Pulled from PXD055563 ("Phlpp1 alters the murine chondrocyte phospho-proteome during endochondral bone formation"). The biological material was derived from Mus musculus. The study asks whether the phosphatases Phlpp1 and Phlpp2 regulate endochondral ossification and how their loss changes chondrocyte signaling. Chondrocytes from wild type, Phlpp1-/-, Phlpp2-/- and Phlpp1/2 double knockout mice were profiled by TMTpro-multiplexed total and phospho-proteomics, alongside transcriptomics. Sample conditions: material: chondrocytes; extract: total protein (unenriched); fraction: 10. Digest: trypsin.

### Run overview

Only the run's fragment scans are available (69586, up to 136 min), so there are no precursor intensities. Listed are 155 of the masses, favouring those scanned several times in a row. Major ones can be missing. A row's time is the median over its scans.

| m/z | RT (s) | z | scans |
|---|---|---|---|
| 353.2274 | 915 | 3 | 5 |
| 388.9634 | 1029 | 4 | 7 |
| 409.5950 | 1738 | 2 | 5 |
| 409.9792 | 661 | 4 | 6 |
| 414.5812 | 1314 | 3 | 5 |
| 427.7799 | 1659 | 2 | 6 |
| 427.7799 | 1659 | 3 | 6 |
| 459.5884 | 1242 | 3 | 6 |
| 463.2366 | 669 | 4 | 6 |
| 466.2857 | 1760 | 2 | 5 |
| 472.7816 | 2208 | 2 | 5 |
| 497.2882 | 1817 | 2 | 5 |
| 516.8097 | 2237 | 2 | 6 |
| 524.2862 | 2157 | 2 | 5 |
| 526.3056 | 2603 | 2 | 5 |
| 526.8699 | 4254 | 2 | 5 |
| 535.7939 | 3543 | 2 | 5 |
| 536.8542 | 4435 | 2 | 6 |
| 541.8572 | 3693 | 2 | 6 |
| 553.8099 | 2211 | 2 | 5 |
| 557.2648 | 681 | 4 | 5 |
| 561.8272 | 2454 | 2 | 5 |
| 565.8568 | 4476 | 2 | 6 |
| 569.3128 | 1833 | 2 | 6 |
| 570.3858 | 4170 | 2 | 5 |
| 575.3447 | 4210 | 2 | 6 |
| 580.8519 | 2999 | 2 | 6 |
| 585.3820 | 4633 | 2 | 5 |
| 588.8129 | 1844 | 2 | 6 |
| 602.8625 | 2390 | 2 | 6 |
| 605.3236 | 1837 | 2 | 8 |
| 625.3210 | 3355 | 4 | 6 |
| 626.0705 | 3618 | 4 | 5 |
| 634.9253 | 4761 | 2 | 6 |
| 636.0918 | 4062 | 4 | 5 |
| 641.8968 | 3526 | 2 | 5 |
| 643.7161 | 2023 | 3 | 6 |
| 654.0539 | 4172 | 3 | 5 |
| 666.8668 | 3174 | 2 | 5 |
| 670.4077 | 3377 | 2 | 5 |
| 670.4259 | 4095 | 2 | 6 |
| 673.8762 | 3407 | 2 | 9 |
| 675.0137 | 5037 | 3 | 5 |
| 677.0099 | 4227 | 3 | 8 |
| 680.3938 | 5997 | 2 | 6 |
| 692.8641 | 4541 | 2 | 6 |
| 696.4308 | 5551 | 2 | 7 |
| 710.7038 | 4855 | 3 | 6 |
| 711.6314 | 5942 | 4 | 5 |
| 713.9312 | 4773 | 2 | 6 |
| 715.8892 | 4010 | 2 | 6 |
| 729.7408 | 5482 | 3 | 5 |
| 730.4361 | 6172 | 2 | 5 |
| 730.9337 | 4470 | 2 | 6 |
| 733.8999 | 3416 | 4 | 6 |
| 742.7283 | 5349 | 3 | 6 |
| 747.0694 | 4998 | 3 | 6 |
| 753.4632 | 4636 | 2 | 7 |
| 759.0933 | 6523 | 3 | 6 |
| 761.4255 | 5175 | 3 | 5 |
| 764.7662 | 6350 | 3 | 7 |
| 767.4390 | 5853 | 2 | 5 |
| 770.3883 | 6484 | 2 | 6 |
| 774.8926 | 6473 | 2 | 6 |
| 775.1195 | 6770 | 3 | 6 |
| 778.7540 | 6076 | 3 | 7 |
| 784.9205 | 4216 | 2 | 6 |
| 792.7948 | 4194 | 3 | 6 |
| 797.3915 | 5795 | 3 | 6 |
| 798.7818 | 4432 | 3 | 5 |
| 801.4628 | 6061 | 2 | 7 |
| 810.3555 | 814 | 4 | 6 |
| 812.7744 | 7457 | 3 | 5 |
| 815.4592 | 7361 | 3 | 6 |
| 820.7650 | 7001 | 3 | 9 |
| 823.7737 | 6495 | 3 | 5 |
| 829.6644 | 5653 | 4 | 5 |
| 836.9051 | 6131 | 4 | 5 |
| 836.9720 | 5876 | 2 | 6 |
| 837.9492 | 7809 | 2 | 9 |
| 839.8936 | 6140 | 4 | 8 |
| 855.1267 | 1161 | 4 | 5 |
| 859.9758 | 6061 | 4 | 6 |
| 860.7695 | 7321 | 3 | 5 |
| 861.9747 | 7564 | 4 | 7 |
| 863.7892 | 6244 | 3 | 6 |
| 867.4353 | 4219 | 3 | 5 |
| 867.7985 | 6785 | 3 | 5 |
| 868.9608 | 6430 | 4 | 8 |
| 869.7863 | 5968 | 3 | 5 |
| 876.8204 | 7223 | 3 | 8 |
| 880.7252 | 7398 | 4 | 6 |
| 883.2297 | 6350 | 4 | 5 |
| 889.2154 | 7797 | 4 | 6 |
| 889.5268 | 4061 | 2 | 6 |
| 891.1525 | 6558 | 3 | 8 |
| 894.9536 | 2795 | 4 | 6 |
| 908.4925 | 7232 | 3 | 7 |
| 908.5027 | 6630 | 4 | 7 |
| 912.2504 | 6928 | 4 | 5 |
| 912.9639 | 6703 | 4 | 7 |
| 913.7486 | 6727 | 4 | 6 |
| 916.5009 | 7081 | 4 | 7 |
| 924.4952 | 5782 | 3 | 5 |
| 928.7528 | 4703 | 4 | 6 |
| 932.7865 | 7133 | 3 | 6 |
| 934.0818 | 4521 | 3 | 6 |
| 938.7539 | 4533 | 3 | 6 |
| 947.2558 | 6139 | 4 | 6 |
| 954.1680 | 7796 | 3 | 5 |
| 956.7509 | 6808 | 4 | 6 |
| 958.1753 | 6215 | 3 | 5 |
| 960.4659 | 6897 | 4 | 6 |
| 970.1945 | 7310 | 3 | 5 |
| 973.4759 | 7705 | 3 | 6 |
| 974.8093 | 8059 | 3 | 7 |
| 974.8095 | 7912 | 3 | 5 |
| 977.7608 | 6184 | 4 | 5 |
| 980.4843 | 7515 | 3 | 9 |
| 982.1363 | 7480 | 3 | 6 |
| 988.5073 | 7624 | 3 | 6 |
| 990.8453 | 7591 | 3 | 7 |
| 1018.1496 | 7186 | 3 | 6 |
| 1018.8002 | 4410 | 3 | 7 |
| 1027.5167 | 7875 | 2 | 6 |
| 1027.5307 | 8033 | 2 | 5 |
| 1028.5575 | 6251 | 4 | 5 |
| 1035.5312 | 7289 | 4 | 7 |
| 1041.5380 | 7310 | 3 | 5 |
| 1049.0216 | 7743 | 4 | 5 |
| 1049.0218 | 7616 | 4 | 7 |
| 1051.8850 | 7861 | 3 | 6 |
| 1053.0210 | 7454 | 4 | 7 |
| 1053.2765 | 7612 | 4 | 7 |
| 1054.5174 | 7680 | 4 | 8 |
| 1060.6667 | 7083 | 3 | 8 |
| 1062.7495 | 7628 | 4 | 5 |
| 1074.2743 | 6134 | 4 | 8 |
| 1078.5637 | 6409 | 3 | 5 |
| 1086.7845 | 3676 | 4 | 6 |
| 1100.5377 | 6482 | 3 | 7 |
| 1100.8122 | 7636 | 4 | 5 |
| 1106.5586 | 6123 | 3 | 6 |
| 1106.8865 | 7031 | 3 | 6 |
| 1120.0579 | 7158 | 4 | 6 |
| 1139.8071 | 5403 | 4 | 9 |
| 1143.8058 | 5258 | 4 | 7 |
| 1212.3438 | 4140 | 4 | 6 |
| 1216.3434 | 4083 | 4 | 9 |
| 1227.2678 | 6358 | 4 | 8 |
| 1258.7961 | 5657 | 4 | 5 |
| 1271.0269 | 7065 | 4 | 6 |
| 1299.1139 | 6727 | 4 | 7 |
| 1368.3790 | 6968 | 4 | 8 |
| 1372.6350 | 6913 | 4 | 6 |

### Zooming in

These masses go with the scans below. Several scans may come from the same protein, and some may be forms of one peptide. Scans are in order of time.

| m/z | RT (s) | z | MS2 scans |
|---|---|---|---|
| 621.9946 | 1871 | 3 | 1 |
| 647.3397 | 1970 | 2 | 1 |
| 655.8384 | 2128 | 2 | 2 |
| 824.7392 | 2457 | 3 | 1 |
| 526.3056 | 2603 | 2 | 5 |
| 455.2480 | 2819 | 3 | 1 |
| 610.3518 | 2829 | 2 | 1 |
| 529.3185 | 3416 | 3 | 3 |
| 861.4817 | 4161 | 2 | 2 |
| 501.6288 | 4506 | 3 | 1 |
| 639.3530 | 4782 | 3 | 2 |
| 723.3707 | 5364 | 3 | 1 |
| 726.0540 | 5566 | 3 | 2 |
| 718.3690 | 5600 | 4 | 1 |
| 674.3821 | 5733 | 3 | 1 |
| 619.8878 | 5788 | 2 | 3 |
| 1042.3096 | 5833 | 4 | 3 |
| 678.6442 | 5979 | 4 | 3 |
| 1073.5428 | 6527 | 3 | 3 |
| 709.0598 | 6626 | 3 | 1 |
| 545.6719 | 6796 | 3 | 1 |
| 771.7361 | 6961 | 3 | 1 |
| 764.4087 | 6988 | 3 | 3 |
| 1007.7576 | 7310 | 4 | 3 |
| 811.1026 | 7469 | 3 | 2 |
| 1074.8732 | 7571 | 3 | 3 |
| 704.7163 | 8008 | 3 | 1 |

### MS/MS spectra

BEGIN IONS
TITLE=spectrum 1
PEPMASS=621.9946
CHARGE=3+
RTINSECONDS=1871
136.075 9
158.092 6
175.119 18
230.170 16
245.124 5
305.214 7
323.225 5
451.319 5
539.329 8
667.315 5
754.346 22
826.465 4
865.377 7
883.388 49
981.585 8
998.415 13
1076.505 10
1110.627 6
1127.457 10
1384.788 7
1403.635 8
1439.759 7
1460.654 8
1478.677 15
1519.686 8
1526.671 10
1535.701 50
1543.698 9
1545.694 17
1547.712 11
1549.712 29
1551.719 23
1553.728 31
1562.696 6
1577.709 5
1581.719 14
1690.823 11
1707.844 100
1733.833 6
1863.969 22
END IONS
Proposed sequence: (tmtpro)-K(tmtpro)EDESQGGYSR
Conf.: 99%
Not ruled out: none found
From: DnaJ homolog subfamily C member 17 (Dnajc17, Q91WT4)
Marked peaks: 883.388 (y8) | 1863.969 (parent) | 754.346 (y7) | 175.119 (y1) | 998.415 (y9) | 1127.457 (y10) | 136.075 (immonium Y) | 981.585 (b3) | 305.214 (cleaved tag) | 1439.759 (b8) | 865.377 (y8-H2O) | 158.092 (y1-NH3) | 1110.627 (b4) | 245.124 (y2-NH3) | 667.315 (y6)

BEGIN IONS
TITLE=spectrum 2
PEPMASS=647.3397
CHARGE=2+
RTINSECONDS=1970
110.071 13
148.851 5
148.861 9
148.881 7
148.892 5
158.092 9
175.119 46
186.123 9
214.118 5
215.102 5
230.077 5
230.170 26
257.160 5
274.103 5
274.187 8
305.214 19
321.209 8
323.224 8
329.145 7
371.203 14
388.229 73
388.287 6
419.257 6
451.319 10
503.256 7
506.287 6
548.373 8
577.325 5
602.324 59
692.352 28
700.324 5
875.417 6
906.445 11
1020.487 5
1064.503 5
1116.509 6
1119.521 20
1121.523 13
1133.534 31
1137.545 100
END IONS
Proposed sequence: (tmtpro)-NSADVDNVR
Conf.: 99%
Not ruled out: none found
From: Transmembrane protein 131 (Tmem131, O70472)
Marked peaks: 388.229 (y3) | 602.324 (y5) | 175.119 (y1) | 692.352 (b4) | 305.214 (cleaved tag) | 371.203 (y3-NH3) | 906.445 (b6) | 186.123 (NV-CO internal) | 158.092 (y1-NH3) | 274.187 (y2) | 329.145 (VDN internal) | 503.256 (y4) | 419.257 (b1) | 875.417 (y8) | 506.287 (b2) | 274.103 (SAD internal) | 577.325 (b3) | 257.160 (y2-NH3) | 214.118 (NV internal) | 1020.487 (b7) | 215.102 (DV internal) | 230.077 (DN internal) | 700.324 (y6-NH3)

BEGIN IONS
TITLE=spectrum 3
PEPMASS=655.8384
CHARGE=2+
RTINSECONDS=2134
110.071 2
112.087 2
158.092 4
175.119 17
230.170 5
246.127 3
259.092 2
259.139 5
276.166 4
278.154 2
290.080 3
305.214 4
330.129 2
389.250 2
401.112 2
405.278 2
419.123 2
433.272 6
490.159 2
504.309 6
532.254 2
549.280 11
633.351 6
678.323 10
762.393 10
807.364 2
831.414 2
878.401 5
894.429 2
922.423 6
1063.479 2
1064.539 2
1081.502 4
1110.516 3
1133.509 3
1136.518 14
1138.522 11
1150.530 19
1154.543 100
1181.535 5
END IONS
Proposed sequence: (tmtpro)-QAEEC(cam)ITR
Conf.: 99%
Not ruled out: none found
From: Glutathione S-transferase LANCL1 (Lancl1, O89112)
Marked peaks: 175.119 (y1) | 549.280 (y4) | 678.323 (y5) | 762.393 (b4) | 633.351 (b3) | 433.272 (b1) | 922.423 (b5) | 504.309 (b2) | 878.401 (y7) | 259.139 (y2-NH3) | 158.092 (y1-NH3) | 305.214 (cleaved tag) | 276.166 (y2) | 389.250 (y3) | 894.429 (a5) | 112.087 (immonium R-NH3) | 405.278 (a1) | 330.129 (AEE internal) | 807.364 (y6) | 419.123 (EEC(cam) internal) | 401.112 (EEC(cam)-H2O internal) | 532.254 (y4-NH3) | 490.159 (AEEC(cam) internal)

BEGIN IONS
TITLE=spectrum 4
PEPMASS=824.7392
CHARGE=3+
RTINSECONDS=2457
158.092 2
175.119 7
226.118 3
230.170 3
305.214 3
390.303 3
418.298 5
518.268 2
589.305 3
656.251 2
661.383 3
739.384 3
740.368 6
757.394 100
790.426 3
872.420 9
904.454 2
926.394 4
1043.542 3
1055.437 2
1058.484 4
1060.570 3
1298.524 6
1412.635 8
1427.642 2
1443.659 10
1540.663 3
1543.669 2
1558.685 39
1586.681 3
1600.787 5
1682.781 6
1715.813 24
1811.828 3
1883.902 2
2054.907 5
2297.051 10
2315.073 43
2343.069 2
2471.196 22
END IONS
Proposed sequence: (tmtpro)-IGGEEGGRPQEADDPAAGSQAR
Conf.: 99%
Not ruled out: none found
From: Sphingomyelin phosphodiesterase 3 (Smpd3, Q9JJY3)
Marked peaks: 757.394 (y8) | 1715.813 (b14) | 872.420 (y9) | 1412.635 (y14) | 175.119 (y1) | 740.368 (y8-NH3) | 1682.781 (y17) | 2054.907 (y21) | 1600.787 (b13) | 418.298 (b1) | 1058.484 (y11) | 661.383 (b4) | 1043.542 (b8-NH3) | 1060.570 (b8) | 739.384 (y8-H2O) | 305.214 (cleaved tag) | 390.303 (a1) | 589.305 (y6) | 1811.828 (y18) | 790.426 (b5) | 226.118 (PQ internal) | 518.268 (y5) | 656.251 (PQEADD internal) | 158.092 (y1-NH3) | 1883.902 (b16)

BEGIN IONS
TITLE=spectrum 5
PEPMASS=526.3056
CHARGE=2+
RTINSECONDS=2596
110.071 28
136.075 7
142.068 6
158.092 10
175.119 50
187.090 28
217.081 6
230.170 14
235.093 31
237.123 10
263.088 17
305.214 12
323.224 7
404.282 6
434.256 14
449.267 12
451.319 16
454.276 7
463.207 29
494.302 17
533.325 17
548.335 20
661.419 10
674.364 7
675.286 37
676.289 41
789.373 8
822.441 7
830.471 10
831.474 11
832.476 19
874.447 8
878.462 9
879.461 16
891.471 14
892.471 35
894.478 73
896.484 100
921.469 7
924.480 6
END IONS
Proposed sequence: (tmtpro)-GSVLSER
Conf.: 75%
Not ruled out: none found
From: DnaJ homolog subfamily C member 17 (Dnajc17, Q91WT4), if the peptide is right
Marked peaks: 175.119 (y1) | 548.335 (b3) | 305.214 (cleaved tag) | 449.267 (b2) | 158.092 (y1-NH3) | 661.419 (b4)

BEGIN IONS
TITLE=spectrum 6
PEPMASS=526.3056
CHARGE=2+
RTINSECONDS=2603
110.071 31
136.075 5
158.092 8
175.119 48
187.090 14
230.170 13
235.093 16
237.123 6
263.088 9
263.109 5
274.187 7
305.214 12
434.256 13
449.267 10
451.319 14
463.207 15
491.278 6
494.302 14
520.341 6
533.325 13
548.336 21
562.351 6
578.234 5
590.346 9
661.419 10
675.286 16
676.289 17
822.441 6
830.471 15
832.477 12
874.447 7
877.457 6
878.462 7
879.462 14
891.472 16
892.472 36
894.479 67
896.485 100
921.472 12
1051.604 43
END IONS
Proposed sequence: (tmtpro)-GSVLSER
Conf.: 65%
Not ruled out: (tmtpro)-SGLVSER 5%
Different peptides fit this precursor.
From: DnaJ homolog subfamily C member 17 (Dnajc17, Q91WT4), if the peptide is right
Marked peaks, taking the likeliest candidate: 175.119 (y1) | 1051.604 (parent) | 548.336 (b3) | 305.214 (cleaved tag) | 661.419 (b4) | 449.267 (b2) | 158.092 (y1-NH3) | 520.341 (a3)

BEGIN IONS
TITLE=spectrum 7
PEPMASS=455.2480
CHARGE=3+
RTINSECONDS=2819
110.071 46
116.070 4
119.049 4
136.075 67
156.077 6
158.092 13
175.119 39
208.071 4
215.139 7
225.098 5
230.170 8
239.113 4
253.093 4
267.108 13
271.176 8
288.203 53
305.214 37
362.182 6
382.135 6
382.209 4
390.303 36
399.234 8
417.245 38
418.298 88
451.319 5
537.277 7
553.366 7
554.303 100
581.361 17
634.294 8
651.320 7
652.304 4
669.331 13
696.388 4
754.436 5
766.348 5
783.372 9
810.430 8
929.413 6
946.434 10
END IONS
Proposed sequence: (tmtpro)-LYNN(deam)HEIR
Conf.: 95%
Not ruled out: none found
From: Heterogeneous nuclear ribonucleoprotein Q (Syncrip, Q7TMK9)
Marked peaks: 554.303 (y4) | 418.298 (b1) | 136.075 (immonium Y) | 288.203 (y2) | 110.071 (immonium H) | 175.119 (y1) | 417.245 (y3) | 305.214 (cleaved tag) | 390.303 (a1) | 581.361 (b2) | 267.108 (HE internal) | 158.092 (y1-NH3) | 669.331 (y5) | 946.434 (y7) | 783.372 (y6) | 810.430 (b4) | 399.234 (y3-H2O) | 271.176 (y2-NH3) | 537.277 (y4-NH3) | 651.320 (y5-H2O) | 553.366 (a2) | 929.413 (y7-NH3) | 382.135 (N(deam)HE internal) | 225.098 (N(deam)H-CO internal) | 766.348 (y6-NH3) | 652.304 (y5-NH3) | 239.113 (HE-CO internal) | 253.093 (N(deam)H internal)

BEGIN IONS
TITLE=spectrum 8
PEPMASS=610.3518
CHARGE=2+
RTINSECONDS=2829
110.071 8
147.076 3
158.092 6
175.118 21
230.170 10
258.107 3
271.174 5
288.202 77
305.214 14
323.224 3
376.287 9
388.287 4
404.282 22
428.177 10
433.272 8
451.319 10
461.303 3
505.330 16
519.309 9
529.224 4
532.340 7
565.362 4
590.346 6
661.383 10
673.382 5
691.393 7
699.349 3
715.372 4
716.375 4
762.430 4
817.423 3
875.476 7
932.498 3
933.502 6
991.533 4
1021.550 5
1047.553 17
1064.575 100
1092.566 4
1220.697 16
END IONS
Proposed sequence: (tmtpro)-VTPSQDLR
Conf.: 98%
Not ruled out: none found
From: Beta-1,3-glucosyltransferase (B3glct, Q8BHT6)
Marked peaks: 288.202 (y2) | 404.282 (b1) | 175.118 (y1) | 505.330 (b2) | 305.214 (cleaved tag) | 428.177 (PSQD internal) | 376.287 (a1) | 158.092 (y1-NH3) | 271.174 (y2-NH3) | 715.372 (y6) | 932.498 (b6)

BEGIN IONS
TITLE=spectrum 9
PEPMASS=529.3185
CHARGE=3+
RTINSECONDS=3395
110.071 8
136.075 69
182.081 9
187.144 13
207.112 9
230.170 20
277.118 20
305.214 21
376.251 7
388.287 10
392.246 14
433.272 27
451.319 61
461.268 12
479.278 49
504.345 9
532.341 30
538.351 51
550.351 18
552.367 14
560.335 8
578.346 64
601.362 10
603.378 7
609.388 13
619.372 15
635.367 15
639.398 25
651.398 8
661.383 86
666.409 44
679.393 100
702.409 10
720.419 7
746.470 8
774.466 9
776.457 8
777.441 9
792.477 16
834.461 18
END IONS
Proposed sequence: (tmtpro)-AGVSTNISTK(tmtpro)
Conf.: 99%
Not ruled out: none found
From: Nuclear pore complex protein Nup98-Nup96 (Nup98, Q6PFD9)
Marked peaks: 451.319 (y1) | 532.341 (b3) | 433.272 (b2) | 639.398 (y3) | 305.214 (cleaved tag) | 834.461 (b6) | 619.372 (b4) | 552.367 (y2) | 702.409 (b5-H2O) | 601.362 (b4-H2O) | 504.345 (a3) | 376.251 (b1) | 720.419 (b5)

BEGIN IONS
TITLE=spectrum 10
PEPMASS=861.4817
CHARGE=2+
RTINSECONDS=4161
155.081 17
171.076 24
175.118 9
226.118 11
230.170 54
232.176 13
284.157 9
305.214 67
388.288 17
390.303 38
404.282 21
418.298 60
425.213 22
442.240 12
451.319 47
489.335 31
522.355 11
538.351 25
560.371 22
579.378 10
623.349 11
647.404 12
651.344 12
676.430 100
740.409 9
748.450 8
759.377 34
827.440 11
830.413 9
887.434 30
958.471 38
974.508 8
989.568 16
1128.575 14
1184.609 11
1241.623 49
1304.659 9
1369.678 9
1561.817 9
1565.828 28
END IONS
Proposed sequence: (tmtpro)-IAASTFSSDSK(tmtpro)
Conf.: 99%
Not ruled out: none found
From: U3 small nucleolar RNA-associated protein 18 homolog (Utp18, Q5SSI6)
Marked peaks: 305.214 (cleaved tag) | 418.298 (b1) | 451.319 (y1) | 390.303 (a1) | 489.335 (b2) | 538.351 (y2) | 560.371 (b3) | 647.404 (b4) | 1184.609 (b9) | 827.440 (y5) | 1304.659 (y10) | 740.409 (y4) | 748.450 (b5) | 974.508 (y6)

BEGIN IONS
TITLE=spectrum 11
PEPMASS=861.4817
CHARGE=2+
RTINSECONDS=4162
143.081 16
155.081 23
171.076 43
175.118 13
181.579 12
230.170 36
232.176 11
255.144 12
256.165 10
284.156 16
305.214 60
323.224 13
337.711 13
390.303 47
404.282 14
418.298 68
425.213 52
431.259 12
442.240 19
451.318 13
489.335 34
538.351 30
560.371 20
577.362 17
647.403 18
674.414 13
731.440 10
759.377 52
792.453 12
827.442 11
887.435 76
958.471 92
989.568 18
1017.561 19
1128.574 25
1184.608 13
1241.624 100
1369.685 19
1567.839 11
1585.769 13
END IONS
The same precursor as scan 10 and at about the same time. Shared peaks include scan 10's b1, b2, b3, b4, b9, y1, y2 and y5.
Proposed sequence: (tmtpro)-IAASTFSSDSK(tmtpro)
Conf.: 99%
Not ruled out: none found
From: U3 small nucleolar RNA-associated protein 18 homolog (Utp18, Q5SSI6)
Marked peaks: 418.298 (b1) | 305.214 (cleaved tag) | 390.303 (a1) | 489.335 (b2) | 538.351 (y2) | 560.371 (b3) | 647.403 (b4) | 1184.608 (b9) | 451.318 (y1) | 827.442 (y5)

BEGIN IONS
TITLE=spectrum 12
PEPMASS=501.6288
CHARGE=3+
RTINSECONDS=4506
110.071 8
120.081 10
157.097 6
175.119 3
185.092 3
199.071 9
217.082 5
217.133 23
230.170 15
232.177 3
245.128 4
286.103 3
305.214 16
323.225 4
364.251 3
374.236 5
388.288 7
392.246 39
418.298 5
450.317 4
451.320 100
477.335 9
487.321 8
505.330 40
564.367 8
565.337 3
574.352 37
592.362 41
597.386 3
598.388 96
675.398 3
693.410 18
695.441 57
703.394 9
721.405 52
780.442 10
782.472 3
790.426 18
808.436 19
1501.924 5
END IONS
Proposed sequence: (tmtpro)-SLSESPFK(tmtpro)
Conf.: 99%
Not ruled out: none found
From: Nuclear pore complex protein Nup98-Nup96 (Nup98, Q6PFD9)
Marked peaks: 451.320 (y1) | 598.388 (y2) | 695.441 (y3) | 721.405 (b4) | 592.362 (b3) | 505.330 (b2) | 392.246 (b1) | 574.352 (b3-H2O) | 217.133 (PF-CO internal) | 808.436 (b5) | 693.410 (a4) | 790.426 (b5-H2O) | 305.214 (cleaved tag) | 120.081 (immonium F) | 780.442 (a5) | 703.394 (b4-H2O) | 477.335 (a2) | 199.071 (SE-H2O internal) | 564.367 (a3) | 487.321 (b2-H2O) | 157.097 (SP-CO internal) | 217.082 (SE internal) | 245.128 (PF internal) | 364.251 (a1) | 782.472 (y4) | 185.092 (SP internal)

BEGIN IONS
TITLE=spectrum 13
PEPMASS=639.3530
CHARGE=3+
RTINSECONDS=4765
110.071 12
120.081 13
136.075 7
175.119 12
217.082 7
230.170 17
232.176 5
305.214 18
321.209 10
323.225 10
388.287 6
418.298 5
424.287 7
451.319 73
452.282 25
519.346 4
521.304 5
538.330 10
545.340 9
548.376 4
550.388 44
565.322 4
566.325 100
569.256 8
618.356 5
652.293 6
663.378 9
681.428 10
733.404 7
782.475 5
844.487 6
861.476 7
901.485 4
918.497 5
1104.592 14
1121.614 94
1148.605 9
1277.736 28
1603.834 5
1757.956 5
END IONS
Proposed sequence: (tmtpro)-FNPPTGTDTMVK(tmtpro)
Conf.: 99%
Not ruled out: none found
From: Nuclear pore complex protein Nup98-Nup96 (Nup98, Q6PFD9)
Marked peaks: 566.325 (b2) | 451.319 (y1) | 550.388 (y2) | 452.282 (b1) | 305.214 (cleaved tag) | 120.081 (immonium F) | 681.428 (y3) | 538.330 (a2) | 663.378 (b3) | 569.256 (PPTGTD internal) | 424.287 (a1) | 217.082 (TD internal) | 861.476 (b5) | 782.475 (y4) | 918.497 (b6)

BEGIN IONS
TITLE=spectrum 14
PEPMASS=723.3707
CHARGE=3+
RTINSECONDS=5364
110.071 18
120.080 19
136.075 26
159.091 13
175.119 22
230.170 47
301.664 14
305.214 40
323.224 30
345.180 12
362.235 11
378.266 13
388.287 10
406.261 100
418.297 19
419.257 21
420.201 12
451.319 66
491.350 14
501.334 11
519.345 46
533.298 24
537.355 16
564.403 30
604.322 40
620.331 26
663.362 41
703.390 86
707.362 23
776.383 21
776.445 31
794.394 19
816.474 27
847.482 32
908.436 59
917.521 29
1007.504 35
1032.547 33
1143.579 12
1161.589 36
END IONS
Proposed sequence: (tmtpro)-NNSSSNVEDTIVALNMR
Conf.: 99%
Not ruled out: none found
From: Nuclear pore complex protein Nup98-Nup96 (Nup98, Q6PFD9)
Marked peaks: 703.390 (y6) | 908.436 (b6) | 604.322 (y5) | 305.214 (cleaved tag) | 1161.589 (y10) | 1007.504 (b7) | 1032.547 (y9) | 917.521 (y8) | 816.474 (y7) | 620.331 (b3) | 533.298 (b2) | 707.362 (b4) | 175.119 (y1) | 419.257 (b1) | 776.383 (b5-H2O) | 794.394 (b5) | 420.201 (y3) | 1143.579 (y10-H2O)

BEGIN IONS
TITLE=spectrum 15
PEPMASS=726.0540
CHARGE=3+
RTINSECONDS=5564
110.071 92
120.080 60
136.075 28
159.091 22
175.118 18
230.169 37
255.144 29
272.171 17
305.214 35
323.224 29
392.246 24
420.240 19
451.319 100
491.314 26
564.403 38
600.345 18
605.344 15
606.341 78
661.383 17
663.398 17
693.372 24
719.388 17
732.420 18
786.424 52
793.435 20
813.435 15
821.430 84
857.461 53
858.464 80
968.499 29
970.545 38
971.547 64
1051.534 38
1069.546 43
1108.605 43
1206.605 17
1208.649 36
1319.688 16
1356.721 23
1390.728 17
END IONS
Proposed sequence: (tmtpro)-SVDSQFTHLAWINTPR
Conf.: 99%
Not ruled out: none found
From: Peroxiredoxin-2 (Prdx2, Q61171) (or a close relative)
Marked peaks: 110.071 (immonium H) | 821.430 (b5) | 606.341 (b3) | 120.080 (immonium F) | 857.461 (y7) | 786.424 (y6) | 1069.546 (b7) | 970.545 (y8) | 1051.534 (b7-H2O) | 1208.649 (y10) | 305.214 (cleaved tag) | 968.499 (b6) | 255.144 (y2-NH3) | 491.314 (b2) | 693.372 (b4) | 392.246 (b1) | 159.091 (immonium W) | 793.435 (a5) | 175.118 (y1) | 600.345 (y5) | 1390.728 (b10) | 272.171 (y2) | 1206.605 (b8) | 1319.688 (b9)

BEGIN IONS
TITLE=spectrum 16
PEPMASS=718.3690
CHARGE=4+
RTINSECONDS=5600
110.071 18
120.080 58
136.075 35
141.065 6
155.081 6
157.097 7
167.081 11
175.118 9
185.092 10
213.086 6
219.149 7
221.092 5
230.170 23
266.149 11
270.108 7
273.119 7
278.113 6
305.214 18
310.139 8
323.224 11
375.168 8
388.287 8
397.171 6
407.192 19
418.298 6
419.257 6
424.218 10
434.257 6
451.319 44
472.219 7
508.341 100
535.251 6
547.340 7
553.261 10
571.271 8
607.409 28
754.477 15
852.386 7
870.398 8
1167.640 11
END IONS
Proposed sequence: YGGPPPDSVYSGQQPSVGTEIFVGK(tmtpro)
Conf.: 90%
Not ruled out: none found
From: Heterogeneous nuclear ribonucleoprotein Q (Syncrip, Q7TMK9)
Marked peaks: 508.341 (y2) | 120.080 (immonium F) | 451.319 (y1) | 136.075 (immonium Y) | 607.409 (y3) | 407.192 (PPPD internal) | 305.214 (cleaved tag) | 754.477 (y4) | 167.081 (PS-H2O internal) | 185.092 (PS internal) | 375.168 (b4) | 310.139 (PPD internal) | 870.398 (b9) | 571.271 (PSVGTE internal) | 852.386 (b9-H2O) | 472.219 (b5) | 273.119 (SGQ internal) | 157.097 (VG internal) | 278.113 (b3) | 155.081 (GP internal) | 397.171 (PPDS internal) | 213.086 (PD internal) | 221.092 (b2)

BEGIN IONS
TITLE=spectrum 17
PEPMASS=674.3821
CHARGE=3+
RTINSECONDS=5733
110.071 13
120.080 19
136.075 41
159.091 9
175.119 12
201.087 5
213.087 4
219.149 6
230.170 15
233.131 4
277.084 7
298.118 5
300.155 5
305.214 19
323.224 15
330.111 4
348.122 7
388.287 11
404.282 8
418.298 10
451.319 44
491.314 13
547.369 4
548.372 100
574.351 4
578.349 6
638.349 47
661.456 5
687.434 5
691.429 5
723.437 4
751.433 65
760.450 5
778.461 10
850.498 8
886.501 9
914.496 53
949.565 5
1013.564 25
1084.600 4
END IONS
Proposed sequence: (tmtpro)-SVM(ox)LYVAEM(ox)IPK(tmtpro)
Conf.: 99%
Not ruled out: none found
From: Signal recognition particle 19 kDa protein (Srp19, Q9D104)
Marked peaks: 548.372 (y2) | 751.433 (b4) | 914.496 (b5) | 638.349 (b3) | 451.319 (y1) | 136.075 (immonium Y) | 1013.564 (b6) | 305.214 (cleaved tag) | 491.314 (b2) | 886.501 (a5) | 850.498 (b5-CH4SO) | 348.122 (AEM(ox) internal) | 277.084 (EM(ox) internal) | 661.456 (y3) | 300.155 (VAE internal) | 687.434 (b4-CH4SO) | 201.087 (AE internal) | 949.565 (b6-CH4SO) | 330.111 (AEM(ox)-H2O internal) | 723.437 (a4) | 1084.600 (b7) | 574.351 (b3-CH4SO)

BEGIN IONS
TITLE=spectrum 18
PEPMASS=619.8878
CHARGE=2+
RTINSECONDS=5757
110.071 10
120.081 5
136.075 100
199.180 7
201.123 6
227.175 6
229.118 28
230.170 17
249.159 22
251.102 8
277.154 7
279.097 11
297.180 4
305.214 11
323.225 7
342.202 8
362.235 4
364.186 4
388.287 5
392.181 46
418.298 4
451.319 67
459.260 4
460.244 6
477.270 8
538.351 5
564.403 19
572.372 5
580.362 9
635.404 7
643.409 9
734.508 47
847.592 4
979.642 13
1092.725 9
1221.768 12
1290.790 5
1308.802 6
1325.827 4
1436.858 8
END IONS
Proposed sequence: LDYILGLK(tmtpro)
Conf.: 98%
Not ruled out: none found
From: Small ribosomal subunit protein uS4 (Rps9, Q6ZWN5)
Marked peaks: 136.075 (immonium Y) | 451.319 (y1) | 734.508 (y4) | 392.181 (b3) | 229.118 (b2) | 249.159 (YI-CO internal) | 564.403 (y2) | 279.097 (DY internal) | 305.214 (cleaved tag) | 251.102 (DY-CO internal) | 277.154 (YI internal) | 199.180 (IL-CO internal) | 201.123 (a2) | 227.175 (IL internal) | 847.592 (y5) | 364.186 (a3)

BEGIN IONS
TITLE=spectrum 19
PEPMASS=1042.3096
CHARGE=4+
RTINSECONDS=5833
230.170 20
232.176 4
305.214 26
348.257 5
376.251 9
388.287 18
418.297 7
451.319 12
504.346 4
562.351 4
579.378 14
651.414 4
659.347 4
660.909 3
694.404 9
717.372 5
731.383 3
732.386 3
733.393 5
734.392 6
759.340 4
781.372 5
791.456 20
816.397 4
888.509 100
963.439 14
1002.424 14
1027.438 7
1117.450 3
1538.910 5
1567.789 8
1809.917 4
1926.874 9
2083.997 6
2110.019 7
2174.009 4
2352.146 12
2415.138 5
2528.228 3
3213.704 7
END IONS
Proposed sequence: (tmtpro)-AM(ox)EEMN(deam)GK(tmtpro)DLEGENIEIVFAK(tmtpro)PPDQK(tmtpro)
Conf.: 85%
Not ruled out: none found
From: Heterogeneous nuclear ribonucleoprotein Q (Syncrip, Q7TMK9)
Marked peaks: 888.509 (y5) | 305.214 (cleaved tag) | 791.456 (y4) | 963.439 (b6-CH4SO) | 579.378 (y2) | 2352.146 (b16-CH4SO) | 451.319 (y1) | 694.404 (y3) | 376.251 (b1) | 1567.789 (b9-CH4SO) | 2110.019 (b14-CH4SO) | 1027.438 (b6) | 348.257 (a1) | 717.372 (b4-CH4SO) | 781.372 (b4) | 1538.910 (y8) | 1809.917 (b11-CH4SO) | 2174.009 (b14) | 651.414 (FAK(tmtpro) internal) | 504.346 (AK(tmtpro) internal) | 562.351 (y2-NH3) | 816.397 (b9++) | 660.909 (y6++)

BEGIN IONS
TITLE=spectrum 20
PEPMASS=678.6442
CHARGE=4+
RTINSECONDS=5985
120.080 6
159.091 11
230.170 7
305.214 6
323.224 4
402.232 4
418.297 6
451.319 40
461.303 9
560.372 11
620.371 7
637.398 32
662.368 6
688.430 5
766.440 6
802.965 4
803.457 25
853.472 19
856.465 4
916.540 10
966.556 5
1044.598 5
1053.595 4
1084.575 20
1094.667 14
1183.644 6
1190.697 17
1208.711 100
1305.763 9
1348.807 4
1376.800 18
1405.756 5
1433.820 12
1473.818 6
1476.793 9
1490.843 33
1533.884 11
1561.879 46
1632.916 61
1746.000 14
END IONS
Proposed sequence: (tmtpro)-LEDK(tmtpro)NPAGGAALLSEWK(tmtpro)
Conf.: 99%
Not ruled out: none found
From: Sphingomyelin phosphodiesterase 3 (Smpd3, Q9JJY3)
Marked peaks: 1208.711 (b5) | 1632.916 (b11) | 1561.879 (b10) | 451.319 (y1) | 1490.843 (b9) | 637.398 (y2) | 853.472 (y4) | 1376.800 (b7) | 1190.697 (b5-H2O) | 1746.000 (b12) | 1094.667 (b4) | 1433.820 (b8) | 159.091 (immonium W) | 1533.884 (a10) | 1305.763 (b6) | 620.371 (y2-NH3) | 305.214 (cleaved tag) | 1473.818 (b9-NH3) | 418.297 (b1) | 766.440 (y3) | 662.368 (b3) | 966.556 (y5) | 1348.807 (a7)

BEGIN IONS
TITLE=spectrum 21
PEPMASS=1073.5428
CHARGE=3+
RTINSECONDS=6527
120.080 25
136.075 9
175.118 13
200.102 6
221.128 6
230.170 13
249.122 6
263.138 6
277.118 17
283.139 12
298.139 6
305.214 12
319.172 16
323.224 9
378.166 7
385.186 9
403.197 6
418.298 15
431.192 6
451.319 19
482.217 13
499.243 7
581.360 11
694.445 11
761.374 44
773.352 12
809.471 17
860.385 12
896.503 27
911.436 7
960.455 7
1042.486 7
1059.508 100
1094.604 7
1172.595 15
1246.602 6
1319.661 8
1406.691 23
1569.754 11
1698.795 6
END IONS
Proposed sequence: (tmtpro)-IYIDSPTNTSISAASFSSLVSPQGGDGSR
Conf.: 90%
Not ruled out: none found
From: Sphingomyelin phosphodiesterase 3 (Smpd3, Q9JJY3)
Marked peaks: 896.503 (b5) | 120.080 (immonium F) | 809.471 (b4) | 319.172 (y3) | 418.298 (b1) | 175.118 (y1) | 305.214 (cleaved tag) | 860.385 (y9) | 773.352 (y8) | 283.139 (PQG internal) | 694.445 (b3) | 581.360 (b2) | 136.075 (immonium Y) | 1094.604 (b7) | 1246.602 (y13)

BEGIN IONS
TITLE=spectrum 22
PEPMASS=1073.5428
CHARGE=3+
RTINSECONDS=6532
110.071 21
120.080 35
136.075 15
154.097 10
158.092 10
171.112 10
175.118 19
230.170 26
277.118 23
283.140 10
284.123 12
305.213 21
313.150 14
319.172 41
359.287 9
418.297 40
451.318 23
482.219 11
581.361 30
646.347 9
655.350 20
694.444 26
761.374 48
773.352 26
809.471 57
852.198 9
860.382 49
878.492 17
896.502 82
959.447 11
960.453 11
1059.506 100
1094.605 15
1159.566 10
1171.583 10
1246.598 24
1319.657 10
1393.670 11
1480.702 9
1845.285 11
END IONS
Same precursor as scan 21 and at about the same time. Shared peaks include scan 21's b4, b5, b7, y1, y3, y8, y9 and y13.
Proposed sequence: (tmtpro)-IYIDSPTNTSISAASFSSLVSPQGGDGSR
Conf.: 99%
Not ruled out: none found
From: Sphingomyelin phosphodiesterase 3 (Smpd3, Q9JJY3)
Marked peaks: 896.502 (b5) | 809.471 (b4) | 860.382 (y9) | 319.172 (y3) | 418.297 (b1) | 120.080 (immonium F) | 581.361 (b2) | 694.444 (b3) | 773.352 (y8) | 1246.598 (y13) | 305.213 (cleaved tag) | 175.118 (y1) | 878.492 (b5-H2O) | 1094.605 (b7) | 136.075 (immonium Y) | 313.150 (PTN internal) | 1393.670 (y14) | 960.453 (y10 M+1) | 959.447 (y10) | 283.140 (PQG internal) | 1159.566 (y12) | 158.092 (y1-NH3) | 1480.702 (y15)

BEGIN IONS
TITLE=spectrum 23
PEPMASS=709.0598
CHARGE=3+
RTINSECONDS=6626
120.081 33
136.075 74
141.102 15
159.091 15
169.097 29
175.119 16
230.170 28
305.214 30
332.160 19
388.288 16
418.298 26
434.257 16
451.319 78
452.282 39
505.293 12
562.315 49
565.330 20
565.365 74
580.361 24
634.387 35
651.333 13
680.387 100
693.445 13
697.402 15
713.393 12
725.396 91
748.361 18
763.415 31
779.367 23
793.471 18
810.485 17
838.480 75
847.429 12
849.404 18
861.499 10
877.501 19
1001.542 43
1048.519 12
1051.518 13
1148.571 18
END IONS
Proposed sequence: (tmtpro)-FIC(cam)IYPAYLNN(deam)K(tmtpro)
Conf.: 70%
Not ruled out: (tmtpro)-FIC(cam)IYPAYLN(deam)NK(tmtpro) 25%
The fragments leave the site open.
From: Signal recognition particle 19 kDa protein (Srp19, Q9D104)
Marked peaks, taking the likeliest candidate: 680.387 (y3) | 725.396 (b3) | 451.319 (y1) | 838.480 (b4) | 136.075 (immonium Y) | 565.365 (b2) | 1001.542 (b5) | 452.282 (b1) | 120.081 (immonium F) | 305.214 (cleaved tag) | 169.097 (PA internal) | 332.160 (YPA internal) | 793.471 (y4) | 810.485 (a4) | 141.102 (PA-CO internal) | 697.402 (a3)

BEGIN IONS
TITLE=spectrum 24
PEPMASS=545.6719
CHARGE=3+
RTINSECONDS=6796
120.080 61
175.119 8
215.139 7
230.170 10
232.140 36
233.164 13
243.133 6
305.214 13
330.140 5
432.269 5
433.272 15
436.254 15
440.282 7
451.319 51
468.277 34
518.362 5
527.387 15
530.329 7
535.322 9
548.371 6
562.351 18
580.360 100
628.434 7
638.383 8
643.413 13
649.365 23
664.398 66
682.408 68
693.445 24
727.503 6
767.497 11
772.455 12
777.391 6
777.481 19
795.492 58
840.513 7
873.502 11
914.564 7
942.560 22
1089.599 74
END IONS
Proposed sequence: (tmtpro)-YITLFIEK(tmtpro)
Conf.: 99%
Not ruled out: none found
From: STAM-binding protein (Stambp, Q9CQ26)
Marked peaks: 580.360 (y2) | 682.408 (b3) | 664.398 (b3-H2O) | 120.080 (immonium F) | 795.492 (b4) | 451.319 (y1) | 468.277 (b1) | 693.445 (y3) | 942.560 (b5) | 777.481 (b4-H2O) | 562.351 (y2-H2O) | 305.214 (cleaved tag) | 767.497 (a4) | 440.282 (a1) | 215.139 (IT internal) | 840.513 (y4) | 914.564 (a5) | 243.133 (IE internal)

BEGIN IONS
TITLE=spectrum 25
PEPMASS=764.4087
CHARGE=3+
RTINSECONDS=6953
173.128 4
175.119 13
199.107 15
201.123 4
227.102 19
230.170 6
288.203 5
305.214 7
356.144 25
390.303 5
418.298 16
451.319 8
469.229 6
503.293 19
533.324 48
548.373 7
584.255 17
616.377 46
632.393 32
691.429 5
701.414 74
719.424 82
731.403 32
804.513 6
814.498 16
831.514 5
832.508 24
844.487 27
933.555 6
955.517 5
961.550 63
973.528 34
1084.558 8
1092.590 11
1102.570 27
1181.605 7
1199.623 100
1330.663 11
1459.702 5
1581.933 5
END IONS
Proposed sequence: (tmtpro)-LDVSIEMPEELDISQLR
Conf.: 99%
Not ruled out: none found
From: Ubiquitin carboxyl-terminal hydrolase 5 (Usp5, P56399)
Marked peaks: 1199.623 (y10) | 719.424 (b4) | 701.414 (b4-H2O) | 961.550 (b6) | 533.324 (b2) | 616.377 (y5) | 973.528 (y8) | 731.403 (y6) | 632.393 (b3) | 844.487 (y7) | 1102.570 (y9) | 356.144 (PEE internal) | 832.508 (b5) | 227.102 (PE internal) | 503.293 (y4) | 584.255 (PEELD internal) | 814.498 (b5-H2O) | 418.298 (b1) | 199.107 (PE-CO internal) | 175.119 (y1) | 1330.663 (y11) | 1092.590 (b7) | 1084.558 (y9-H2O) | 1181.605 (y10-H2O) | 305.214 (cleaved tag) | 804.513 (a5) | 933.555 (a6) | 469.229 (PEEL internal) | 955.517 (y8-H2O) | 1459.702 (y12) | 390.303 (a1) | 288.203 (y2) | 691.429 (a4) | 201.123 (SI internal) | 173.128 (SI-CO internal)

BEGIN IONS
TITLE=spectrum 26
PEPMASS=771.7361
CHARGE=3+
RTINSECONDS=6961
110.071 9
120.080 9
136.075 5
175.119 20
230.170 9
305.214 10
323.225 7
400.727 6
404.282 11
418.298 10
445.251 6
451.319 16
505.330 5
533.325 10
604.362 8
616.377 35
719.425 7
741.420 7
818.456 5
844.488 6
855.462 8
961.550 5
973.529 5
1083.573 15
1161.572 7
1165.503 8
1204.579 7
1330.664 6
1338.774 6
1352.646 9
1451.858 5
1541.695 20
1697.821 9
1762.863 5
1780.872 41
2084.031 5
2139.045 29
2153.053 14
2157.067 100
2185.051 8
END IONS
Relative to scan 25, the neutral mass is about 21.98 Da heavier. The peaks in common include scan 25's b1, b2, b4, y1, y5, y7, y8 and y11.
Proposed sequence: (tmtpro)-LDVSIEMPEELDISQLR and a sodium ion in place of a proton (+21.982 Da), position not fixed by the fragments
Conf.: 90%
Not ruled out: none found
From: Ubiquitin carboxyl-terminal hydrolase 5 (Usp5, P56399)
Marked peaks: 1780.872 (y15) | 616.377 (y5) | 175.119 (y1) | 533.325 (b2) | 418.298 (b1) | 305.214 (cleaved tag) | 1697.821 (b12) | 719.425 (b4) | 1330.664 (y11) | 844.488 (y7) | 973.529 (y8) | 505.330 (a2) | 1762.863 (y15-H2O)

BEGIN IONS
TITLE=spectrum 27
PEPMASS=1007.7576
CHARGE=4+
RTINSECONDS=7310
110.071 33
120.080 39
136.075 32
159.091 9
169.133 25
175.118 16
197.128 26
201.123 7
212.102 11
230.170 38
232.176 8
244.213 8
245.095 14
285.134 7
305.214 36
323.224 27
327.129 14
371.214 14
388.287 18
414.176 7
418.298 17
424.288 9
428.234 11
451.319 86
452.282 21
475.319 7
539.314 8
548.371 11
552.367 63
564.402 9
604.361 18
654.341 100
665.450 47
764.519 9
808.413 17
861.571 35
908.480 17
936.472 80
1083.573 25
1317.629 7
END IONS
Proposed sequence: (tmtpro)-FSDPGQPM(ox)SFVLEFHFEPNDYFTNPVLTK(tmtpro)
Conf.: 90%
Not ruled out: none found
From: Nucleosome assembly protein 1-like 4 (Nap1l4, Q78ZA7)
Marked peaks: 654.341 (b3) | 451.319 (y1) | 936.472 (b6) | 552.367 (y2) | 665.450 (y3) | 120.080 (immonium F) | 305.214 (cleaved tag) | 861.571 (y5) | 110.071 (immonium H) | 136.075 (immonium Y) | 197.128 (PV internal) | 169.133 (PV-CO internal) | 452.282 (b1) | 908.480 (a6) | 808.413 (b5) | 245.095 (PM(ox) internal) | 327.129 (PND internal) | 212.102 (PN internal) | 424.288 (a1) | 764.519 (y4) | 539.314 (b2) | 414.176 (EFH internal) | 285.134 (FH internal)

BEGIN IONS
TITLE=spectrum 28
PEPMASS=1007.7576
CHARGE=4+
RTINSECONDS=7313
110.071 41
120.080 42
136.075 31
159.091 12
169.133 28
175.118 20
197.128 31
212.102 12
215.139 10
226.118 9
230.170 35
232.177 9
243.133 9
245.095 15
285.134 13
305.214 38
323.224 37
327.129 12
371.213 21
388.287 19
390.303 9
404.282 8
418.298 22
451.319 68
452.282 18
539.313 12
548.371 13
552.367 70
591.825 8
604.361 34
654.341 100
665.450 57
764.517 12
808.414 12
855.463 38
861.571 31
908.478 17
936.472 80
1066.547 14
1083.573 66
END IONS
The same precursor as scan 27 and at about the same time. The peaks in common include scan 27's b3, b5, b6, y1, y2, y3, y4 and y5.
Proposed sequence: (tmtpro)-FSDPGQPM(ox)SFVLEFHFEPNDYFTNPVLTK(tmtpro)
Conf.: 90%
Not ruled out: none found
From: Nucleosome assembly protein 1-like 4 (Nap1l4, Q78ZA7)
Marked peaks: 654.341 (b3) | 936.472 (b6) | 552.367 (y2) | 451.319 (y1) | 665.450 (y3) | 120.080 (immonium F) | 110.071 (immonium H) | 305.214 (cleaved tag) | 197.128 (PV internal) | 861.571 (y5) | 136.075 (immonium Y) | 169.133 (PV-CO internal) | 452.282 (b1) | 908.478 (a6) | 245.095 (PM(ox) internal) | 285.134 (FH internal) | 327.129 (PND internal) | 539.313 (b2) | 764.517 (y4) | 212.102 (PN internal) | 808.414 (b5) | 215.139 (LT internal) | 243.133 (LE internal) | 226.118 (QP internal)

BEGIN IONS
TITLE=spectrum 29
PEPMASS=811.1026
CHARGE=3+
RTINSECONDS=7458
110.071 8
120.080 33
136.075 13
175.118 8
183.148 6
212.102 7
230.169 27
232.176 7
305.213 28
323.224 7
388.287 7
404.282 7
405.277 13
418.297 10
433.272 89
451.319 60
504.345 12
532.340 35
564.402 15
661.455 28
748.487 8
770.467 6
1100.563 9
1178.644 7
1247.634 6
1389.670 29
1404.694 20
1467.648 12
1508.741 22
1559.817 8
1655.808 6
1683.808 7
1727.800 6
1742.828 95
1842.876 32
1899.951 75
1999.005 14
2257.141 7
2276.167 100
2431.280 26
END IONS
Proposed sequence: unknown

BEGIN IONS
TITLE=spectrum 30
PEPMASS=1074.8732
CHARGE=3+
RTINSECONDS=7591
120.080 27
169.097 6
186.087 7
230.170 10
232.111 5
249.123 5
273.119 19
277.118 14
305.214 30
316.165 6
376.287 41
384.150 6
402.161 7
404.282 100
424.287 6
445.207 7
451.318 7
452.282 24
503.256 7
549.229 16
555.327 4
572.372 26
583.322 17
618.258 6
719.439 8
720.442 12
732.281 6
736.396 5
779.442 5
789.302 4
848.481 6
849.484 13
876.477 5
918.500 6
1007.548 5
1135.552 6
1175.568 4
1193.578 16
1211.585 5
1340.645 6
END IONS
Proposed sequence: (tmtpro)-LASC(cam)LSAVFAEAPFQDGYDLTIGTSER
Conf.: 60%
Not ruled out: none found
From: 28S rRNA (uridine-N(3))-methyltransferase (Spout1, Q3UHX9), if the peptide is right
Marked peaks: 305.214 (cleaved tag) | 120.080 (immonium F) | 1193.578 (y11-H2O) | 849.484 (b5) | 918.500 (b6-H2O) | 876.477 (y8) | 736.396 (b4) | 1211.585 (y11) | 1007.548 (b7)

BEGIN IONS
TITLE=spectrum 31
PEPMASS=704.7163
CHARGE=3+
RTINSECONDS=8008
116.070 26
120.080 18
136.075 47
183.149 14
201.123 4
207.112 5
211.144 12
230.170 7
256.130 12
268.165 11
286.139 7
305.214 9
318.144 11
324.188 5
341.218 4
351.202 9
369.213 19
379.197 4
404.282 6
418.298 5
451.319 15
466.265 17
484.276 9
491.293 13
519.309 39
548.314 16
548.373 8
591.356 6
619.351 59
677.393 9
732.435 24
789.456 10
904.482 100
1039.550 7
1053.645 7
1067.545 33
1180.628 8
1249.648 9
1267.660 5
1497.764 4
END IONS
Proposed sequence: (tmtpro)-WGALGDYLSFTIPLGTP
Conf.: 99%
Not ruled out: none found
From: Gamma-secretase subunit PEN-2 (Psenen, Q9CQR7)
Marked peaks: 904.482 (b6) | 619.351 (b3) | 136.075 (immonium Y) | 1067.545 (b7) | 116.070 (y1) | 732.435 (b4) | 369.213 (y4-H2O) | 120.080 (immonium F) | 466.265 (y5-H2O) | 548.314 (b2) | 183.149 (IP-CO internal) | 491.293 (b1) | 256.130 (y3-H2O) | 211.144 (IP internal) | 268.165 (PLG internal) | 789.456 (b5) | 1249.648 (b9-H2O) | 305.214 (cleaved tag) | 484.276 (y5) | 1180.628 (b8) | 1039.550 (a7) | 286.139 (LGD internal) | 591.356 (a3) | 1267.660 (b9) | 201.123 (LS internal) | 1497.764 (b11-H2O)

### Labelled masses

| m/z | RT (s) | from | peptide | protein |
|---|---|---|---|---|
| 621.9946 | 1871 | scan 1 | (tmtpro)-K(tmtpro)EDESQGGYSR | Dnajc17 |
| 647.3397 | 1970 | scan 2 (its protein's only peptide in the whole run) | (tmtpro)-NSADVDNVR | Tmem131 (rests on one peptide) |
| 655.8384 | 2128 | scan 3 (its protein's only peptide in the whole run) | (tmtpro)-QAEEC(cam)ITR | Lancl1 (rests on one peptide) |
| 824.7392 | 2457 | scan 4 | (tmtpro)-IGGEEGGRPQEADDPAAGSQAR | Smpd3 |
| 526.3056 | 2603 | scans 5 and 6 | (tmtpro)-GSVLSER (uncertain) | Dnajc17, if the peptide is right |
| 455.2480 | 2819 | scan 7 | (tmtpro)-LYNN(deam)HEIR | Syncrip |
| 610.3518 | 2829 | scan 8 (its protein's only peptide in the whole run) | (tmtpro)-VTPSQDLR | B3glct (rests on one peptide) |
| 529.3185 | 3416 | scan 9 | (tmtpro)-AGVSTNISTK(tmtpro) | Nup98 |
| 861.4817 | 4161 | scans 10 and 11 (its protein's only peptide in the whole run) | (tmtpro)-IAASTFSSDSK(tmtpro) | Utp18 (rests on one peptide) |
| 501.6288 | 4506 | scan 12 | (tmtpro)-SLSESPFK(tmtpro) | Nup98 |
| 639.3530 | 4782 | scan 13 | (tmtpro)-FNPPTGTDTMVK(tmtpro) | Nup98 |
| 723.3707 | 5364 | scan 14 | (tmtpro)-NNSSSNVEDTIVALNMR | Nup98 |
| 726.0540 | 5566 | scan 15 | (tmtpro)-SVDSQFTHLAWINTPR | Prdx2 (or a close relative) |
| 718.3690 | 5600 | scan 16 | YGGPPPDSVYSGQQPSVGTEIFVGK(tmtpro) | Syncrip |
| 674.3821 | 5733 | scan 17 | (tmtpro)-SVM(ox)LYVAEM(ox)IPK(tmtpro) | Srp19 |
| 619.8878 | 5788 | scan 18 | LDYILGLK(tmtpro) | Rps9 |
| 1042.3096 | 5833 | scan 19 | (tmtpro)-AM(ox)EEMN(deam)GK(tmtpro)DLEGENIEIVFAK(tmtpro)PPDQK(tmtpro) | Syncrip |
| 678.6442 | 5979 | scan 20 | (tmtpro)-LEDK(tmtpro)NPAGGAALLSEWK(tmtpro) | Smpd3 |
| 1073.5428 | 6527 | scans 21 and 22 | (tmtpro)-IYIDSPTNTSISAASFSSLVSPQGGDGSR | Smpd3 |
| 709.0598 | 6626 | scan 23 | (tmtpro)-FIC(cam)IYPAYLNN(deam)K(tmtpro) (site uncertain) | Srp19 |
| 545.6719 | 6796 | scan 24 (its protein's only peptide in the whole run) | (tmtpro)-YITLFIEK(tmtpro) | Stambp (rests on one peptide) |
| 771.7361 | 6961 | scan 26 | (tmtpro)-LDVSIEMPEELDISQLR with a sodium ion in place of a proton (+21.982 Da) (unlocalised) | Usp5 |
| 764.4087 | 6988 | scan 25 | (tmtpro)-LDVSIEMPEELDISQLR | Usp5 |
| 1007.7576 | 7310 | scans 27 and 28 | (tmtpro)-FSDPGQPM(ox)SFVLEFHFEPNDYFTNPVLTK(tmtpro) | Nap1l4 |
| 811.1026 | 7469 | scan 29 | unknown | - |
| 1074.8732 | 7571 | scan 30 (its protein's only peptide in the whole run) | (tmtpro)-LASC(cam)LSAVFAEAPFQDGYDLTIGTSER (uncertain) | Spout1, if the peptide is right (rests on one peptide) |
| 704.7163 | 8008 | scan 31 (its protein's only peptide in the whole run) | (tmtpro)-WGALGDYLSFTIPLGTP | Psenen (rests on one peptide) |

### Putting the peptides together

- Scans 4, 20, 21 and 22: 3 peptides of Sphingomyelin phosphodiesterase 3 (Smpd3, Q9JJY3). These scans cover residues 100-116, 169-197 and 245-266 of its 655 residues.
- Scans 7, 16 and 19: 3 peptides of Heterogeneous nuclear ribonucleoprotein Q (Syncrip, Q7TMK9). These scans cover residues 144-168, 222-229 and 387-412 of its 623 residues.
- Scans 9, 12, 13 and 14: 4 peptides of Nuclear pore complex protein Nup98-Nup96 (Nup98, Q6PFD9). These scans cover residues 164-185, 678-694 and 1187-1194 of its 1816 residues.
- Scans 17 and 23: 2 peptides of Signal recognition particle 19 kDa protein (Srp19, Q9D104). These scans cover residues 15-26 and 103-114 of its 144 residues.